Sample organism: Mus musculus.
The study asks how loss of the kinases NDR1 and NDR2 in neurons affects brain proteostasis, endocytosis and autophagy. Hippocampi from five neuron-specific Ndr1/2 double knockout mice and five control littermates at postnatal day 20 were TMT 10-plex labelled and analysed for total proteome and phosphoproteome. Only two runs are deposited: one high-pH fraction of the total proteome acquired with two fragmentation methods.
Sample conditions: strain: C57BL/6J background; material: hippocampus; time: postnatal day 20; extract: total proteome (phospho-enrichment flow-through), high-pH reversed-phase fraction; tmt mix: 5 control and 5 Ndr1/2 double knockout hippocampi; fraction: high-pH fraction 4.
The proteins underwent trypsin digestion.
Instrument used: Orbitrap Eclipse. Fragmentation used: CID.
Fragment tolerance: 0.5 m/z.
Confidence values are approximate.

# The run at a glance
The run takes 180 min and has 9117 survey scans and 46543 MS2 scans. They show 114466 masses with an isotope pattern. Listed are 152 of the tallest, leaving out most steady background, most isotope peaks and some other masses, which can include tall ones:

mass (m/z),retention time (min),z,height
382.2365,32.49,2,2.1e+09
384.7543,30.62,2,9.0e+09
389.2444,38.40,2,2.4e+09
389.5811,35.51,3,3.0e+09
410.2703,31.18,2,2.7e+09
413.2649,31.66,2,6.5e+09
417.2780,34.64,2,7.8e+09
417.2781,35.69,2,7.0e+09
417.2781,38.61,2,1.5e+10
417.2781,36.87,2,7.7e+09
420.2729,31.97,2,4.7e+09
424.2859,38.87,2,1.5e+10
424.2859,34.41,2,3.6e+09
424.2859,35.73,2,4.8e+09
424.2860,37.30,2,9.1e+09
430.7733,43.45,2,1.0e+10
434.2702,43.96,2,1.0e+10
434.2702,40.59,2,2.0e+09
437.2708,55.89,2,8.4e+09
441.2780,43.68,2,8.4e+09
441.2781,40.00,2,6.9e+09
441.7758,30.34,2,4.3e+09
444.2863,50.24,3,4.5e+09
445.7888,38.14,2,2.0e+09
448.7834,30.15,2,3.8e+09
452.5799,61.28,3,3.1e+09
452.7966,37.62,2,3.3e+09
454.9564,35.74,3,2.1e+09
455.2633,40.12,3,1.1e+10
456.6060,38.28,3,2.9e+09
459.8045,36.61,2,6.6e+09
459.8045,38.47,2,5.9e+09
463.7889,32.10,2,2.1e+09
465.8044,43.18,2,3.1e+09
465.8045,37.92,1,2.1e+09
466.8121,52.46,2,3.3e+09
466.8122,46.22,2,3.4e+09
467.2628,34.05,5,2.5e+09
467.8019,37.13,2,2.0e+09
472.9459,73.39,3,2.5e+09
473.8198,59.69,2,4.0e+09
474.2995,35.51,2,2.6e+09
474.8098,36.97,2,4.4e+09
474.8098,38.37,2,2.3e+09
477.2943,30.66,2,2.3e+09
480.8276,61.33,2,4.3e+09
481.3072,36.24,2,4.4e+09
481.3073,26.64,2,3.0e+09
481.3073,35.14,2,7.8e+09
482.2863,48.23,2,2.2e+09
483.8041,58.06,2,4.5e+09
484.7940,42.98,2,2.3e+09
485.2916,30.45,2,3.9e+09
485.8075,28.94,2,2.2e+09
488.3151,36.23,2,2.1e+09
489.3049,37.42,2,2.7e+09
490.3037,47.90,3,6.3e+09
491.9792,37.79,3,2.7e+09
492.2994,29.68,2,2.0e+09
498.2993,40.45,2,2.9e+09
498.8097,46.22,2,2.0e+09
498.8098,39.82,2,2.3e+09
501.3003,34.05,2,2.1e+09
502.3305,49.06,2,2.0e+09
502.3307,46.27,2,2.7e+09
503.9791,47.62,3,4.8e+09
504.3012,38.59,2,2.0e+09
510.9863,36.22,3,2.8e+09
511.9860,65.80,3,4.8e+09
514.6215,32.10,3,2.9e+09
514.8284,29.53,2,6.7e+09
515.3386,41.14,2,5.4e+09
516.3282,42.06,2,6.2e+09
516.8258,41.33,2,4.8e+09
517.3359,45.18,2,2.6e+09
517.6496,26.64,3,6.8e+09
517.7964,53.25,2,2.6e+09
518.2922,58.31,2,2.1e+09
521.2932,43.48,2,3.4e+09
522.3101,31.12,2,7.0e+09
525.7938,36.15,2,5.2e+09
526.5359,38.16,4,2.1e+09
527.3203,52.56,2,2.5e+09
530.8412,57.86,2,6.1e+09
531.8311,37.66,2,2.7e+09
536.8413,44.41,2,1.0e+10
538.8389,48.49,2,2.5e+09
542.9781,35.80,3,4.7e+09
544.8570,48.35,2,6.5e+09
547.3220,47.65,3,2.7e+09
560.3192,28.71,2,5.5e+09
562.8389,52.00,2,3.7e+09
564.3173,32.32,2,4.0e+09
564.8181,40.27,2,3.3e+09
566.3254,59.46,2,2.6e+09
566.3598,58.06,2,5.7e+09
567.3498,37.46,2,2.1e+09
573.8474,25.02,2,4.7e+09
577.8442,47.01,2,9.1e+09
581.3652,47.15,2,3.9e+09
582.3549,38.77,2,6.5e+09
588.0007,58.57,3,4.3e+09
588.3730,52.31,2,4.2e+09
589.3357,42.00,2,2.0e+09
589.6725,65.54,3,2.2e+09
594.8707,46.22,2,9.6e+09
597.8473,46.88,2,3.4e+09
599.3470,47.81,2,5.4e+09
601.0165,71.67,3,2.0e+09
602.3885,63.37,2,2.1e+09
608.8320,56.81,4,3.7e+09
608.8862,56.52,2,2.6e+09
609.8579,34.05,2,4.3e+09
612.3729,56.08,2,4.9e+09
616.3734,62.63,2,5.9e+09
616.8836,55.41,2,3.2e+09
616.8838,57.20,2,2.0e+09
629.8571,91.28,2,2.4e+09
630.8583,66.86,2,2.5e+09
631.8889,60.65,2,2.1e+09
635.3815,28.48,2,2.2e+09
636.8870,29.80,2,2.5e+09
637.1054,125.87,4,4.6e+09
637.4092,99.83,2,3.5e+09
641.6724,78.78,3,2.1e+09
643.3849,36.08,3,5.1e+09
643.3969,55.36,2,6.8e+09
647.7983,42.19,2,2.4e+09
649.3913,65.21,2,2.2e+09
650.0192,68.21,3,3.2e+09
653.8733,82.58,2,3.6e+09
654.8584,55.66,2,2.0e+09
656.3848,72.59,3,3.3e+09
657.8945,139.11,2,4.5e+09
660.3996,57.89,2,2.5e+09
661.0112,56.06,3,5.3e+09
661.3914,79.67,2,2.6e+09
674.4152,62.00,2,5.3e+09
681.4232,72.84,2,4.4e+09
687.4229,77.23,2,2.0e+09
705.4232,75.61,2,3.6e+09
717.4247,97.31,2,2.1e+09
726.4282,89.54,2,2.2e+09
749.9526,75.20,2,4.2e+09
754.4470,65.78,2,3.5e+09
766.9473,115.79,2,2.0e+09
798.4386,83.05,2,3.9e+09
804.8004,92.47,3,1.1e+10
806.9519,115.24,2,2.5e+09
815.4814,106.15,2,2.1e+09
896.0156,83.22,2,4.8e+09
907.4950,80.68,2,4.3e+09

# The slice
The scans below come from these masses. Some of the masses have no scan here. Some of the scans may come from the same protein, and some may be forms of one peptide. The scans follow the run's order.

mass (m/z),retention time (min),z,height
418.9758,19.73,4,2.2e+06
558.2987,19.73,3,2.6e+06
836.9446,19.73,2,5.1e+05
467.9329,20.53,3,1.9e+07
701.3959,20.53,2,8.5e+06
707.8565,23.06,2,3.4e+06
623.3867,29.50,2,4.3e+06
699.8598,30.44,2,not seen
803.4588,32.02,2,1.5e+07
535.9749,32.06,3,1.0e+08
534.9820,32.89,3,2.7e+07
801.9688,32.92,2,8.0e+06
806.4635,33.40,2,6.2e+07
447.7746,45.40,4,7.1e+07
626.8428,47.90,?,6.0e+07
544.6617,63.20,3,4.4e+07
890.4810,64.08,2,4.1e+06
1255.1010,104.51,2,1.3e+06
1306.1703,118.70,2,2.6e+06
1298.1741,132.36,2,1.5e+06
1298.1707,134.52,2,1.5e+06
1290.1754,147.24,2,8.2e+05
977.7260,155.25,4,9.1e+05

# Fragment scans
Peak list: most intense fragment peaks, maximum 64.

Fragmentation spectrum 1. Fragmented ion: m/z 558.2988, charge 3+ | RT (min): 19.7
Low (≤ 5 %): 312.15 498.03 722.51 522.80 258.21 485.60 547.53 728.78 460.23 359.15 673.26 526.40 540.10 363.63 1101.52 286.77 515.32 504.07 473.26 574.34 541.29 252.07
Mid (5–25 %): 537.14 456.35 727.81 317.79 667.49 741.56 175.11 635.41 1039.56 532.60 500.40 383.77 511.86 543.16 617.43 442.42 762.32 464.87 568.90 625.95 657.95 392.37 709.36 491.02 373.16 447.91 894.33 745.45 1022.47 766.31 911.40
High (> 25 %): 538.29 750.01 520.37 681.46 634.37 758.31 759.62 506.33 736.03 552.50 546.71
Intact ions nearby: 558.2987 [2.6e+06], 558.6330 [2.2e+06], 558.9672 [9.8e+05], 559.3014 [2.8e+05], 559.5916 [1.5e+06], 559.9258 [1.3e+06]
Labelled peaks:
175.11	y1
312.15	y2
537.14	y4
634.37	y5
317.79	y5^2+
762.32	y6
1101.52	y10
657.95	y12^2+
359.15	b1
515.32	b2
258.21	b2^2+
286.77	b3^2+
392.37	b6^2+
911.40	b7
456.35	b7^2+
1039.56	b8
520.37	b8^2+
568.90	b9^2+
617.43	b10^2+
681.46	b11^2+
750.01	b12^2+
500.40	b12^3+
709.36	b5-NH3
552.50	precursor-H2O^3+
635.41	y5 13C
Rank 1: [TMT6plex]-ERGPGGQQPPQHR (prob. 0.99)
From: Neurabin-2 (Ppp1r9b, Q6R891)

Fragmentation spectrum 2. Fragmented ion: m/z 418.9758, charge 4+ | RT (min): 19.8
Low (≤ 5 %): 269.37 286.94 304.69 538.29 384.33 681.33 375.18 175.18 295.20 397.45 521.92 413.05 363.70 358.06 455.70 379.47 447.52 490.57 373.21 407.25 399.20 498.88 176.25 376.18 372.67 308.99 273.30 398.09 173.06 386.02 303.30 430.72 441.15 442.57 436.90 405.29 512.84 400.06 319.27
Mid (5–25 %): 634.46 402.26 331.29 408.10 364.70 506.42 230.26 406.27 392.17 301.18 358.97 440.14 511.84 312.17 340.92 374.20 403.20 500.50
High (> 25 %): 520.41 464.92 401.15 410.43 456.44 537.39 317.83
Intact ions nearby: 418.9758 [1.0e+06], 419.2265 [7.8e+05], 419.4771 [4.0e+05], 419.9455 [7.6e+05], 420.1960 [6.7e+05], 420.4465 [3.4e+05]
The same neutral mass as scan 1, at another charge and at about the same time. Recurring here: that scan's b6^2+, b7^2+, b8^2+, y1, y2, y4, y5 and y5^2+.
Labelled peaks:
175.18	y1
312.17	y2
440.14	y3
537.39	y4
634.46	y5
317.83	y5^2+
358.97	b1
392.17	b6^2+
456.44	b7^2+
520.41	b8^2+
331.29	a1
441.15	y3 13C
538.29	y4 13C
Rank 1: [TMT6plex]-ERGPGGQQPPQHR (prob. 0.99)
From: Neurabin-2 (Ppp1r9b, Q6R891)

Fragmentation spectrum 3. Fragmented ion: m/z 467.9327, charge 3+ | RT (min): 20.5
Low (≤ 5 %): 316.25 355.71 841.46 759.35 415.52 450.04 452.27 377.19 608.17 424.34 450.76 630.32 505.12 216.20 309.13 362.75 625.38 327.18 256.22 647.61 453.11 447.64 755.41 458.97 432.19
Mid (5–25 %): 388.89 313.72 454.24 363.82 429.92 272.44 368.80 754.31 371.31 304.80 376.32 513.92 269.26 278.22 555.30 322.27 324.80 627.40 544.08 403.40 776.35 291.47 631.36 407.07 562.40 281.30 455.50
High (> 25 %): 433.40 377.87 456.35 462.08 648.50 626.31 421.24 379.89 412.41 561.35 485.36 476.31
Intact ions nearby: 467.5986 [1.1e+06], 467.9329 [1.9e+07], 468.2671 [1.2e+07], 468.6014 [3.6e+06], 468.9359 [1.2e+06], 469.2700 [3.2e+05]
Labelled peaks:
376.32	y1
433.40	y2
561.35	y3
648.50	y4
324.80	y4^2+
776.35	y5
388.89	y5^2+
424.34	y6^2+
454.24	b2
555.30	b3
278.22	b3^2+
626.31	b4
313.72	b4^2+
754.31	b5
377.87	b5^2+
841.46	b6
421.24	b6^2+
485.36	b7^2+
513.92	b8^2+
304.80	b4-H2O^2+
368.80	b5-H2O^2+
412.41	b6-H2O^2+
476.31	b7-H2O^2+
462.08	precursor-H2O^3+
377.19	y1 13C
562.40	y3 13C
627.40	b4 13C
755.41	b5 13C
Rank 1: [TMT6plex]-SHTAQSQGK[TMT6plex] (prob. 0.99)
From: [F-actin]-monooxygenase MICAL3 (Mical3, Q8CJ19)

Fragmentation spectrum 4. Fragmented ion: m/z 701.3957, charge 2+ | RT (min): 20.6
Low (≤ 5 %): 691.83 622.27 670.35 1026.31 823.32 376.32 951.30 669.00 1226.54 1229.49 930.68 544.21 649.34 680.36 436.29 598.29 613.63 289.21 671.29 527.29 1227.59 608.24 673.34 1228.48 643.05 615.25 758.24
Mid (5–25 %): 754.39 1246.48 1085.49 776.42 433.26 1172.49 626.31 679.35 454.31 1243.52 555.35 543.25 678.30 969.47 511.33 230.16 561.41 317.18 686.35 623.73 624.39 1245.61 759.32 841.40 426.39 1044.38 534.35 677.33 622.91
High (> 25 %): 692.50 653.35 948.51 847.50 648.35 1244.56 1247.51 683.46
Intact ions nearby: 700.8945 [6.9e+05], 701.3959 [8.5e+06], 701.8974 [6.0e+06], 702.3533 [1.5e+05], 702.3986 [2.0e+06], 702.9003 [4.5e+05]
The same neutral mass as scan 3, at another charge and at about the same time. The peaks in common include that scan's b4, b5, b6, y1, y2, y3, y4 and y5.
Labelled peaks:
376.32	y1
433.26	y2
561.41	y3
648.35	y4
776.42	y5
847.50	y6
948.51	y7
1085.49	y8
317.18	b1
454.31	b2
555.35	b3
626.31	b4
754.39	b5
841.40	b6
969.47	b7
759.32	y5-NH3
436.29	b2-H2O
608.24	b4-H2O
823.32	b6-H2O
289.21	a1
426.39	a2
527.29	a3
598.29	a4
543.25	y8^2+ or y3-H2O
692.50	precursor-H2O^2+
649.34	y4 13C
Rank 1: [TMT6plex]-SHTAQSQGK[TMT6plex] (prob. 0.99)
From: [F-actin]-monooxygenase MICAL3 (Mical3, Q8CJ19)

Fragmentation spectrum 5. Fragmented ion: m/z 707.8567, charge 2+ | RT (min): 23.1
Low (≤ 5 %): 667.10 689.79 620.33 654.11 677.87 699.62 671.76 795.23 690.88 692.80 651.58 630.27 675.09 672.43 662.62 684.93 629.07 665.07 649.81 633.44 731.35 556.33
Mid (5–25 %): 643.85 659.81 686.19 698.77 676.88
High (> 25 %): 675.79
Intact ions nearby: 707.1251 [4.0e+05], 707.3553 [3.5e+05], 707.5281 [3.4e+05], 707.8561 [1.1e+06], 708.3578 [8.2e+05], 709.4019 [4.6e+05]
Labelled peaks:
620.33	b3
698.77	precursor-H2O^2+
Rank 1: [TMT6plex]-QM[Oxidation]DM[Oxidation]GSQK[TMT6plex] (prob. 0.60); none of these (prob. 0.40)
From: Centriole, cilia and spindle-associated protein (Ccsap, Q8QZT2), if the peptide is right

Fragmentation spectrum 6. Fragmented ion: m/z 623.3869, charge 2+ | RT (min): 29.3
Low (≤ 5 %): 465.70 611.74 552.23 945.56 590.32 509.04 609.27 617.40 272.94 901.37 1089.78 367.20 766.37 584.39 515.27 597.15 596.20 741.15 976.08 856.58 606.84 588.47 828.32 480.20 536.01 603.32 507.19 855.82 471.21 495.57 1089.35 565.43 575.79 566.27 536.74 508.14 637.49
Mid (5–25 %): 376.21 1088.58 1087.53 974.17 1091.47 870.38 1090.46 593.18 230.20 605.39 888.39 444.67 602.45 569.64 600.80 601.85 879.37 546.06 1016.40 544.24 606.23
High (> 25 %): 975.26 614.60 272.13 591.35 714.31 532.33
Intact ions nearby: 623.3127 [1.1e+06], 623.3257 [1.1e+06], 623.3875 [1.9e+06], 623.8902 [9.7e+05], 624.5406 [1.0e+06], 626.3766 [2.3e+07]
Labelled peaks:
376.21	y1
532.33	y2
888.39	y5
444.67	y5^2+
945.56	y6
471.21	b3
714.31	b5
870.38	b6
515.27	y2-NH3
614.60	precursor-H2O^2+
Rank 1: [TMT6plex]-AGLQDRK[TMT6plex] (prob. 0.90)
From: Neurabin-2 (Ppp1r9b, Q6R891)

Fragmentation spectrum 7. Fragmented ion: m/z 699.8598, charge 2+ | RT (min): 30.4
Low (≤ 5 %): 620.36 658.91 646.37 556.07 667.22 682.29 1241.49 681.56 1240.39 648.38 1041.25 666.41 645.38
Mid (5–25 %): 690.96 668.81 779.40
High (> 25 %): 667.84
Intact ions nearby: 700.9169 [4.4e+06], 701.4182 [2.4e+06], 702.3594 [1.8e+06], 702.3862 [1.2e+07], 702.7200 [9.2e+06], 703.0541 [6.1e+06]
Labelled peaks:
779.40	y5
620.36	b3
690.96	precursor-H2O^2+
Rank 1: [TMT6plex]-QM[Oxidation]DMGSQK[TMT6plex] (prob. 0.90)
From: Centriole, cilia and spindle-associated protein (Ccsap, Q8QZT2)

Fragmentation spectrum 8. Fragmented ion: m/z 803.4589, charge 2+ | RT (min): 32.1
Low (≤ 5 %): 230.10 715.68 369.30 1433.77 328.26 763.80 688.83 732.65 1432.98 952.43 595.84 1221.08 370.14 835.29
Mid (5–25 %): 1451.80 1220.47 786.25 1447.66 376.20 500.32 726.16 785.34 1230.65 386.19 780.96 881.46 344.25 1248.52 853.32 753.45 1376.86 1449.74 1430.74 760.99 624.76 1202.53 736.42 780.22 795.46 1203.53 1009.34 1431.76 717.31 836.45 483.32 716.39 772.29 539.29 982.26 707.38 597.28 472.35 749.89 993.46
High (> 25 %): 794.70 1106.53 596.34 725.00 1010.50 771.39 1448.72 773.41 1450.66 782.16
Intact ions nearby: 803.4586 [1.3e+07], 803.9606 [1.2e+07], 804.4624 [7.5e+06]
Labelled peaks:
376.20	y1
539.29	y2
596.34	y3
725.00	y4
853.32	y5
952.43	y6
1009.34	y7
1106.53	y8
1220.47	y9
386.19	b1
500.32	b2
753.45	b5
881.46	b6
1010.50	b7
1230.65	b9
707.38	y4-H2O
835.29	y5-H2O
836.45	y5-NH3
483.32	b2-NH3
736.42	b5-NH3
993.46	b7-NH3
472.35	a2
794.70	precursor-H2O^2+
726.16	y4 13C
Rank 1: [TMT6plex]-RNPGVQEGYK[TMT6plex] (prob. 0.99)
From: Bifunctional phosphoribosylaminoimidazole carboxylase/phosphoribosylaminoimidazole succinocarboxamide synthetase (Paics, Q9DCL9)

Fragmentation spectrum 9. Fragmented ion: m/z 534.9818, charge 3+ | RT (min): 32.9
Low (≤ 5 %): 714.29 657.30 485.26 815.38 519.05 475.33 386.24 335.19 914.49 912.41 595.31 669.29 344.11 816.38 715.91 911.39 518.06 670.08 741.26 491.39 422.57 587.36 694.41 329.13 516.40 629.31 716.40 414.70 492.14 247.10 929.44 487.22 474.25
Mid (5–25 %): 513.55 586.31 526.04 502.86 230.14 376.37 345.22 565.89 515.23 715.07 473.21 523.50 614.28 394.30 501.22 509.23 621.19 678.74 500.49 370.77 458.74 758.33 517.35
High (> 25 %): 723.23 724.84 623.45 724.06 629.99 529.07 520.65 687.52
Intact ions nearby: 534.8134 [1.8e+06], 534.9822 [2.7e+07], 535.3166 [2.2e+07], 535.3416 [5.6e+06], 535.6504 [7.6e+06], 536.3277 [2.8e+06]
Labelled peaks:
376.37	y1
509.23	y8^2+
565.89	y9^2+
629.99	y10^2+
345.22	b1
473.21	b2
586.31	b3
687.52	b4
758.33	b5
815.38	b6
929.44	b7
614.28	b10^2+
515.23	y2-NH3
529.07	precursor-H2O^3+
474.25	b2 13C
516.40	y2-NH3 13C
587.36	b3 13C
Rank 1: [TMT6plex]-DQITAGNAARK[TMT6plex] (prob. 0.99)
From: Bifunctional phosphoribosylaminoimidazole carboxylase/phosphoribosylaminoimidazole succinocarboxamide synthetase (Paics, Q9DCL9)

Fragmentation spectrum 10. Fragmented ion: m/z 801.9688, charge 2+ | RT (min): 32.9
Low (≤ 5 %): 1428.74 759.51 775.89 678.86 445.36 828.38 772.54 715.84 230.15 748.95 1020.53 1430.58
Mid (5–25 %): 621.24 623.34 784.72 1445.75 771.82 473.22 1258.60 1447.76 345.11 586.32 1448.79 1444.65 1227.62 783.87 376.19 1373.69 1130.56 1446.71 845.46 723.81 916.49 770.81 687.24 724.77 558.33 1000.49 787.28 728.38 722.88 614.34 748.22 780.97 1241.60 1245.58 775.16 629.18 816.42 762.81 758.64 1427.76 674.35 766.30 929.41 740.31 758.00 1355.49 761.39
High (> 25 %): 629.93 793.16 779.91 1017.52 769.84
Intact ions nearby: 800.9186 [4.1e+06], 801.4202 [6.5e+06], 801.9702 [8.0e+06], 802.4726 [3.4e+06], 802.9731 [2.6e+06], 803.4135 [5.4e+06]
Same neutral mass as scan 9, in a different charge state and at about the same time. The peaks in common include that scan's b1, b2, b4, b7, b10^2+, y1 and y10^2+.
Labelled peaks:
376.19	y1
674.35	y4
845.46	y6
916.49	y7
1017.52	y8
1130.56	y9
1258.60	y10
629.93	y10^2+
345.11	b1
473.22	b2
687.24	b4
929.41	b7
1000.49	b8
1227.62	b10
614.34	b10^2+
828.38	y6-NH3
1241.60	y10-NH3
740.31	b5-H2O
558.33	a3
586.32	b3 or y3-NH3
793.16	precursor-H2O^2+
Rank 1: [TMT6plex]-DQITAGNAARK[TMT6plex] (prob. 0.99)
From: Bifunctional phosphoribosylaminoimidazole carboxylase/phosphoribosylaminoimidazole succinocarboxamide synthetase (Paics, Q9DCL9)

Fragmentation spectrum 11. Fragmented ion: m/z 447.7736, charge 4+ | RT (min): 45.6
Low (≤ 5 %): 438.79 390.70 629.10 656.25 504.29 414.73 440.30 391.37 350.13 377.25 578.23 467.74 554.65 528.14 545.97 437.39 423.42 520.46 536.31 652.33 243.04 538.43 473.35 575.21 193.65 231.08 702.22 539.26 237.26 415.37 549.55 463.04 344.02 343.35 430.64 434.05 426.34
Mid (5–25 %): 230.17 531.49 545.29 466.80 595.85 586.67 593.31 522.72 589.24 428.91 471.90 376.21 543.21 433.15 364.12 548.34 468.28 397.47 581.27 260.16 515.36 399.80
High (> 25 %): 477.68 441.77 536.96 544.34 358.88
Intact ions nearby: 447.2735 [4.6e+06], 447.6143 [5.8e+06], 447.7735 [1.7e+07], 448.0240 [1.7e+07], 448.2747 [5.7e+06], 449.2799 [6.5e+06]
Labelled peaks:
376.21	y1
358.88	y4^2+
466.80	y6^2+
531.49	y7^2+
595.85	y8^2+
428.91	b5^2+
536.96	b7^2+
593.31	b8^2+
471.90	b10^3+
Rank 1: [TMT6plex]-RVLEESELARK[TMT6plex] (prob. 0.99)
From: Neurabin-2 (Ppp1r9b, Q6R891)

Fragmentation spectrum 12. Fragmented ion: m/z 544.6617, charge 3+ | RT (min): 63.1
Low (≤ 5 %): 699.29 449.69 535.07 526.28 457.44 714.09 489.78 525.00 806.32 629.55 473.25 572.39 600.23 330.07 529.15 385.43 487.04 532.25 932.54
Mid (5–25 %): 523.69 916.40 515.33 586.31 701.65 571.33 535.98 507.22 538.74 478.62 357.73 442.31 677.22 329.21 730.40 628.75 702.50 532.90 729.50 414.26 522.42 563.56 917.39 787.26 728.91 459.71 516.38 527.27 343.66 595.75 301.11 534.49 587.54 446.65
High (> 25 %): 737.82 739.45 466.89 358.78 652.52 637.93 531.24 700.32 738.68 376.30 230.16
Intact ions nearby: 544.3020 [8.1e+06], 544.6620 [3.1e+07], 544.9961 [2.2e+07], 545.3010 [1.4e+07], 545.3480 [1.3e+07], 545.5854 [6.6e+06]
Against scan 11, this peptide measures about 156.10 Da lighter. Recurring here: that scan's y1, y4^2+, y6^2+, y7^2+ and y8^2+.
Labelled peaks:
376.30	y1
358.78	y4^2+
932.54	y6
466.89	y6^2+
531.24	y7^2+
595.75	y8^2+
652.52	y9^2+
329.21	b1
442.31	b2
571.33	b3
700.32	b4
916.40	b6
628.75	b9^2+
586.31	y3-NH3
515.33	b7^2+ or y2-NH3
538.74	precursor-H2O^3+
572.39	b3 13C
917.39	b6 13C
Rank 1: [TMT6plex]-VLEESELARK[TMT6plex] (prob. 0.99)
From: Neurabin-2 (Ppp1r9b, Q6R891)

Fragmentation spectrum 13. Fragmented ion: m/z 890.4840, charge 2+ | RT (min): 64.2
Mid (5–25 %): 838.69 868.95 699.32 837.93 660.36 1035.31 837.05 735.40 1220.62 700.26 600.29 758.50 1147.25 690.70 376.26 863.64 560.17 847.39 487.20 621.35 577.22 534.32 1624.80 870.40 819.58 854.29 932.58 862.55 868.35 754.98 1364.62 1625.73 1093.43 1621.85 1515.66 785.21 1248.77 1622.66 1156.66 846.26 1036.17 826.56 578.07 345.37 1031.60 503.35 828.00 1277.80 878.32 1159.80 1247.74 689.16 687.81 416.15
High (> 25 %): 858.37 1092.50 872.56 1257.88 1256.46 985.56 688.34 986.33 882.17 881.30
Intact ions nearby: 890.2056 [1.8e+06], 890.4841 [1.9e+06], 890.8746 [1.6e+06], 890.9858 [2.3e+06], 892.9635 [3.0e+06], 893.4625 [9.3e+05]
Labelled peaks:
376.26	y1
534.32	y3
621.35	y4
735.40	y5
1092.50	y8
1220.62	y9
1277.80	y10
1364.62	y11
416.15	b2
503.35	b3
560.17	b4
688.34	b5
660.36	a5
689.16	b5 13C
1093.43	y8 13C
Rank 1: [TMT6plex]-DASGQPIFNSSAK[TMT6plex] (prob. 0.99)
From: NF-kappa-B-repressing factor (Nkrf, Q8BY02)

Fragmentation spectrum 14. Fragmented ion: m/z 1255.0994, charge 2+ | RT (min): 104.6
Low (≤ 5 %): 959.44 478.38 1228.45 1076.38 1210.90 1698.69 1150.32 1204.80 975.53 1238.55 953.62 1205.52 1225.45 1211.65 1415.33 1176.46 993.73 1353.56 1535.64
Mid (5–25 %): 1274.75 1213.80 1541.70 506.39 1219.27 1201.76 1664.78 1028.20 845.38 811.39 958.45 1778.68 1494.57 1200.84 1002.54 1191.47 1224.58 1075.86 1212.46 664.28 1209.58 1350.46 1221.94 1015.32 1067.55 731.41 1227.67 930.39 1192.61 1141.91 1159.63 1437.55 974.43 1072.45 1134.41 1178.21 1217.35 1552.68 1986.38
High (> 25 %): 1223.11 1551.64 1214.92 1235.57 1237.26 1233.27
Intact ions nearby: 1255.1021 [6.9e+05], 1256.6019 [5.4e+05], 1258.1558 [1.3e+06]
Labelled peaks:
664.28	y3
811.39	y4
974.43	y5
1134.41	y6
1235.57	y7
1350.46	y8
1437.55	y9
1494.57	y10
1551.64	y11
1664.78	y12
1778.68	y13
1002.54	y15^2+
1075.86	y16^2+
506.39	b2
731.41	b4
845.38	b5
958.45	b6
1072.45	b8
1159.63	b9
1274.75	b10
1535.64	b12
1698.69	b13
478.38	a2
930.39	a6
959.44	b6 13C
975.53	y5 13C
1552.68	y11 13C
Rank 1: [TMT6plex]-EFPQNLGGSDTC[Carbamidomethyl]YFC[Carbamidomethyl]QK[TMT6plex] (prob. 0.99)
From: [F-actin]-monooxygenase MICAL3 (Mical3, Q8CJ19)

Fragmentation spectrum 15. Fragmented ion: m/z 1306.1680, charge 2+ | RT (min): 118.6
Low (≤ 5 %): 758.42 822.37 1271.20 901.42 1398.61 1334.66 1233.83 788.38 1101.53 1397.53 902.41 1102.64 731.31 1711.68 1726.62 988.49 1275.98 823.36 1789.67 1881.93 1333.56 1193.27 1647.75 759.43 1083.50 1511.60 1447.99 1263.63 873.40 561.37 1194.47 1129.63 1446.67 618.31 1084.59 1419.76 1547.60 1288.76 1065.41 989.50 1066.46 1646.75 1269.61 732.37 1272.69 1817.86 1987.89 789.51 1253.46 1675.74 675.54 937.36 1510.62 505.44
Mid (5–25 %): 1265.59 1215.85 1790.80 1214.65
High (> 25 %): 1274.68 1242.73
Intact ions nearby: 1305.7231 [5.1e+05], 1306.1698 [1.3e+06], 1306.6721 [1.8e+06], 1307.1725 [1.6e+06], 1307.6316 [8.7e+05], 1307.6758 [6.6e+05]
Labelled peaks:
822.37	y5
1397.53	y12
731.31	b5
788.38	b6
901.42	b7
988.49	b8
1101.53	b9
1214.65	b10
732.37	b5 13C
789.51	b6 13C
823.36	y5 13C
902.41	b7 13C
989.50	b8 13C
Rank 1: [TMT6plex]-DSEGLGISIIGM[Oxidation]GAGADM[Oxidation]GLEK[TMT6plex] (prob. 0.90)
From: Neurabin-2 (Ppp1r9b, Q6R891)

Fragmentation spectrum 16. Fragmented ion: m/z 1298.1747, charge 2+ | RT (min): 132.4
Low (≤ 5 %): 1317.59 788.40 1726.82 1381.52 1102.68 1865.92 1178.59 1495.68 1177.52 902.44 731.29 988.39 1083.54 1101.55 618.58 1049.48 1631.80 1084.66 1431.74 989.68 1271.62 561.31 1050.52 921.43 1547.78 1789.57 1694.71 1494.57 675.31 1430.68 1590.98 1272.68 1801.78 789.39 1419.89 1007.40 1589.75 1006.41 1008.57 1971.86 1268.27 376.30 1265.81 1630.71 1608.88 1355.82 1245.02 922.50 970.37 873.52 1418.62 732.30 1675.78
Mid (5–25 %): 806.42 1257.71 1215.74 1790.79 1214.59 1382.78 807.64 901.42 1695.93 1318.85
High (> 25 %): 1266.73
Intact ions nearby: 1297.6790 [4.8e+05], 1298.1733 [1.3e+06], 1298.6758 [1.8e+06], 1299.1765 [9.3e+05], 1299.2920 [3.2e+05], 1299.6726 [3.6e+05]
Compared with scan 15, the neutral mass is about 15.99 Da lighter. Shared peaks include scan 15's b5, b7, b8, b9 and b10. Moved by the same mass: scan 15's y5 to 806.42, y12 to 1381.52.
Labelled peaks:
675.31	y4
806.42	y5
921.43	y6
1049.48	y8
1177.52	y10
1381.52	y12
1494.57	y13
1694.71	y15
989.68	y18^2+
561.31	b3
731.29	b5
901.42	b7
988.39	b8
1101.55	b9
1214.59	b10
1271.62	b11
1418.62	b12
1589.75	y14-H2O
1790.79	y16-NH3
1083.54	b9-H2O
732.30	b5 13C
902.44	b7 13C
922.50	y6 13C
1050.52	y8 13C
1272.68	b11 13C
Rank 1: [TMT6plex]-DSEGLGISIIGM[Oxidation]GAGADMGLEK[TMT6plex] (prob. 0.99)
From: Neurabin-2 (Ppp1r9b, Q6R891)

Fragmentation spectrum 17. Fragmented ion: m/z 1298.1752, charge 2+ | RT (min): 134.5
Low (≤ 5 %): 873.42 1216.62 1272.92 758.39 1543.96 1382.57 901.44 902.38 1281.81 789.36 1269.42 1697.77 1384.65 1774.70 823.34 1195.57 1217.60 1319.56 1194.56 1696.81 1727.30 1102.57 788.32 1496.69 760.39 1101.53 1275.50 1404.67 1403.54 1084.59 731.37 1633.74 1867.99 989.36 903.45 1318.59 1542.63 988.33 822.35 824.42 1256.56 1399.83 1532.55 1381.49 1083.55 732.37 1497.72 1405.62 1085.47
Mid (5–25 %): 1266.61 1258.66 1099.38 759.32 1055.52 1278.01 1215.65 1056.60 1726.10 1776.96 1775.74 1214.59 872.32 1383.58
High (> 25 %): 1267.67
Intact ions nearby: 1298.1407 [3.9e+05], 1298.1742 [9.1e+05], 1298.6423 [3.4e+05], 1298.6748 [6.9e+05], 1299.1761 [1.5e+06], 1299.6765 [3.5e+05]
Same precursor as scan 16, but 2 min later. A modification may sit on another residue here, which would move the fragments between the two sites. The peaks in common include scan 16's b5, b7, b9 and b10.
Labelled peaks:
822.35	y5
731.37	b5
788.32	b6
901.44	b7
1101.53	b9
1214.59	b10
1083.55	b9-H2O
Rank 1: [TMT6plex]-DSEGLGISIIGMGAGADM[Oxidation]GLEK[TMT6plex] (prob. 0.60); [TMT6plex]-DSEGLGISIIGM[Oxidation]GAGADMGLEK[TMT6plex] (prob. 0.30)
From: Neurabin-2 (Ppp1r9b, Q6R891)

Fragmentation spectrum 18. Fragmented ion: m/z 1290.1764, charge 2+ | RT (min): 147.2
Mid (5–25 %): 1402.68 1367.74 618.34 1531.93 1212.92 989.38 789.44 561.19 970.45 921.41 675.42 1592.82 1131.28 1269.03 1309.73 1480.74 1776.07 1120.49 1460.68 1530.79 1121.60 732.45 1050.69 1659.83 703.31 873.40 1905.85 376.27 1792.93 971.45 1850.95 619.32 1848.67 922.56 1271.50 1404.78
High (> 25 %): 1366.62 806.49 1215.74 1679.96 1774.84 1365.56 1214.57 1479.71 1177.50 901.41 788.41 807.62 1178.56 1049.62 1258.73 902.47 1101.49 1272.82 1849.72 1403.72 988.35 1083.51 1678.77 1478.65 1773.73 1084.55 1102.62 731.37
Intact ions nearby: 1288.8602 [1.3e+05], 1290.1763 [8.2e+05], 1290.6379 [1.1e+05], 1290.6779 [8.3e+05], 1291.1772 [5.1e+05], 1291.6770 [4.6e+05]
Against scan 16, the neutral mass is about 16.00 Da lighter. Recurring here: that scan's b9, b10, b11, y4, y5, y6, y8 and y10. Moved by the same mass: that scan's b12 to 1402.68, y12 to 1365.56, y13 to 1478.65, y15 to 1678.77.
Labelled peaks:
376.27	y1
618.34	y3
675.42	y4
806.49	y5
921.41	y6
1049.62	y8
1120.49	y9
1177.50	y10
1365.56	y12
1478.65	y13
1678.77	y15
561.19	b3
731.37	b5
788.41	b6
901.41	b7
988.35	b8
1101.49	b9
1214.57	b10
1271.50	b11
1402.68	b12
1530.79	b14
1773.73	b17
1460.68	y13-H2O
1774.84	y16-NH3
970.45	b8-H2O
1083.51	b9-H2O
703.31	a5
873.40	a7
619.32	y3 13C
732.45	b5 13C
789.44	b6 13C
807.62	y5 13C
902.47	b7 13C
922.56	y6 13C
971.45	b8-H2O 13C
989.38	b8 13C
1050.69	y8 13C
1102.62	b9 13C
1178.56	y10 13C
Rank 1: [TMT6plex]-DSEGLGISIIGMGAGADMGLEK[TMT6plex] (prob. 0.99)
From: Neurabin-2 (Ppp1r9b, Q6R891)

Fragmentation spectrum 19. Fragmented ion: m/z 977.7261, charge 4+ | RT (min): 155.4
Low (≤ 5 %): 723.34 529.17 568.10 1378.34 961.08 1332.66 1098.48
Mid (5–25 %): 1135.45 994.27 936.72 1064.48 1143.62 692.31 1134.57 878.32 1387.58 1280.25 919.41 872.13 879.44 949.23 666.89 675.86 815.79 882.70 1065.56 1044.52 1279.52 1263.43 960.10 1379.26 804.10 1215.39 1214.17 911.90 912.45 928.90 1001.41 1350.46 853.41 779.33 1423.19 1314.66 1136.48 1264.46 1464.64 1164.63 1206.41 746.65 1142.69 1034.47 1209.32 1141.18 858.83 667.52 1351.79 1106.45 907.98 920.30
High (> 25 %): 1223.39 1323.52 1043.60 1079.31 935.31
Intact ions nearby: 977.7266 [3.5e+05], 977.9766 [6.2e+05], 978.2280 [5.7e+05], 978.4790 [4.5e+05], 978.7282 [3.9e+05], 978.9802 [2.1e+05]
Labelled peaks:
779.33	y6
1106.45	y9
872.13	y14^2+
936.72	y15^2+
994.27	y16^2+
1043.60	y17^2+
1079.31	y18^2+
1223.39	y20^2+
815.79	y20^3+
1279.52	y21^2+
1323.52	y22^2+
882.70	y22^3+
1387.58	y23^2+
529.17	b3
692.31	b4
878.32	b5
935.31	b6
1064.48	b7
1135.45	b8
1263.43	b9
1350.46	b10
675.86	b10^2+
911.90	b14^2+
1034.47	y17-H2O^2+
1214.17	y20-H2O^2+
879.44	b5 13C
1065.56	b7 13C
1136.48	b8 13C
1264.46	b9 13C
Rank 1: [TMT6plex]-LEGYWGEAQSLC[Carbamidomethyl]QAVDEHLRETQAQYQALER (prob. 0.99)
From: Neurabin-2 (Ppp1r9b, Q6R891)

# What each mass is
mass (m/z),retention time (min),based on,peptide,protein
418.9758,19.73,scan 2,[TMT6plex]-ERGPGGQQPPQHR,Ppp1r9b
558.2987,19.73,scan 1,[TMT6plex]-ERGPGGQQPPQHR,Ppp1r9b
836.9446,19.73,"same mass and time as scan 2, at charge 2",[TMT6plex]-ERGPGGQQPPQHR,Ppp1r9b
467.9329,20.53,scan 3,[TMT6plex]-SHTAQSQGK[TMT6plex],Mical3
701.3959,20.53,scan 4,[TMT6plex]-SHTAQSQGK[TMT6plex],Mical3
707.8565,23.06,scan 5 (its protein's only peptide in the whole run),[TMT6plex]-QM[Oxidation]DM[Oxidation]GSQK[TMT6plex] (uncertain),"Ccsap, if the peptide is right (rests on one peptide)"
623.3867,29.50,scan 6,[TMT6plex]-AGLQDRK[TMT6plex],Ppp1r9b
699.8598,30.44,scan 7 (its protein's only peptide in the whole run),[TMT6plex]-QM[Oxidation]DMGSQK[TMT6plex],Ccsap (rests on one peptide)
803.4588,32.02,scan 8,[TMT6plex]-RNPGVQEGYK[TMT6plex],Paics
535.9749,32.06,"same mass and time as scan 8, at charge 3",[TMT6plex]-RNPGVQEGYK[TMT6plex],Paics
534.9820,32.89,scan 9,[TMT6plex]-DQITAGNAARK[TMT6plex],Paics
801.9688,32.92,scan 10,[TMT6plex]-DQITAGNAARK[TMT6plex],Paics
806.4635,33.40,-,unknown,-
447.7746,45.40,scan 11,[TMT6plex]-RVLEESELARK[TMT6plex],Ppp1r9b
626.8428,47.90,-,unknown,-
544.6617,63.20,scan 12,[TMT6plex]-VLEESELARK[TMT6plex],Ppp1r9b
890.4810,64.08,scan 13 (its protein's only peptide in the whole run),[TMT6plex]-DASGQPIFNSSAK[TMT6plex],Nkrf (rests on one peptide)
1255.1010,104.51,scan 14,[TMT6plex]-EFPQNLGGSDTC[Carbamidomethyl]YFC[Carbamidomethyl]QK[TMT6plex],Mical3
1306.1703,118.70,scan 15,[TMT6plex]-DSEGLGISIIGM[Oxidation]GAGADM[Oxidation]GLEK[TMT6plex],Ppp1r9b
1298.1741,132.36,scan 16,[TMT6plex]-DSEGLGISIIGM[Oxidation]GAGADMGLEK[TMT6plex],Ppp1r9b
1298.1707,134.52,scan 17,[TMT6plex]-DSEGLGISIIGMGAGADM[Oxidation]GLEK[TMT6plex] (site uncertain),Ppp1r9b
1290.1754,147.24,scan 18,[TMT6plex]-DSEGLGISIIGMGAGADMGLEK[TMT6plex],Ppp1r9b
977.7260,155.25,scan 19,[TMT6plex]-LEGYWGEAQSLC[Carbamidomethyl]QAVDEHLRETQAQYQALER,Ppp1r9b

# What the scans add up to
- Scans 1, 2, 6, 11, 12, 15, 16, 17, 18 and 19: 6 peptides of Neurabin-2 (Ppp1r9b, Q6R891). These scans cover residues 176-182, 269-281, 502-523, 723-753 and 781-791 of its 817 residues.
- Scans 3, 4 and 14: 2 peptides of [F-actin]-monooxygenase MICAL3 (Mical3, Q8CJ19). These scans cover residues 753-769 and 1626-1634 of its 1993 residues.
- Scans 8, 9 and 10: 2 peptides of Bifunctional phosphoribosylaminoimidazole carboxylase/phosphoribosylaminoimidazole succinocarboxamide synthetase (Paics, Q9DCL9). These scans cover residues 37-47 and 111-120 of its 425 residues.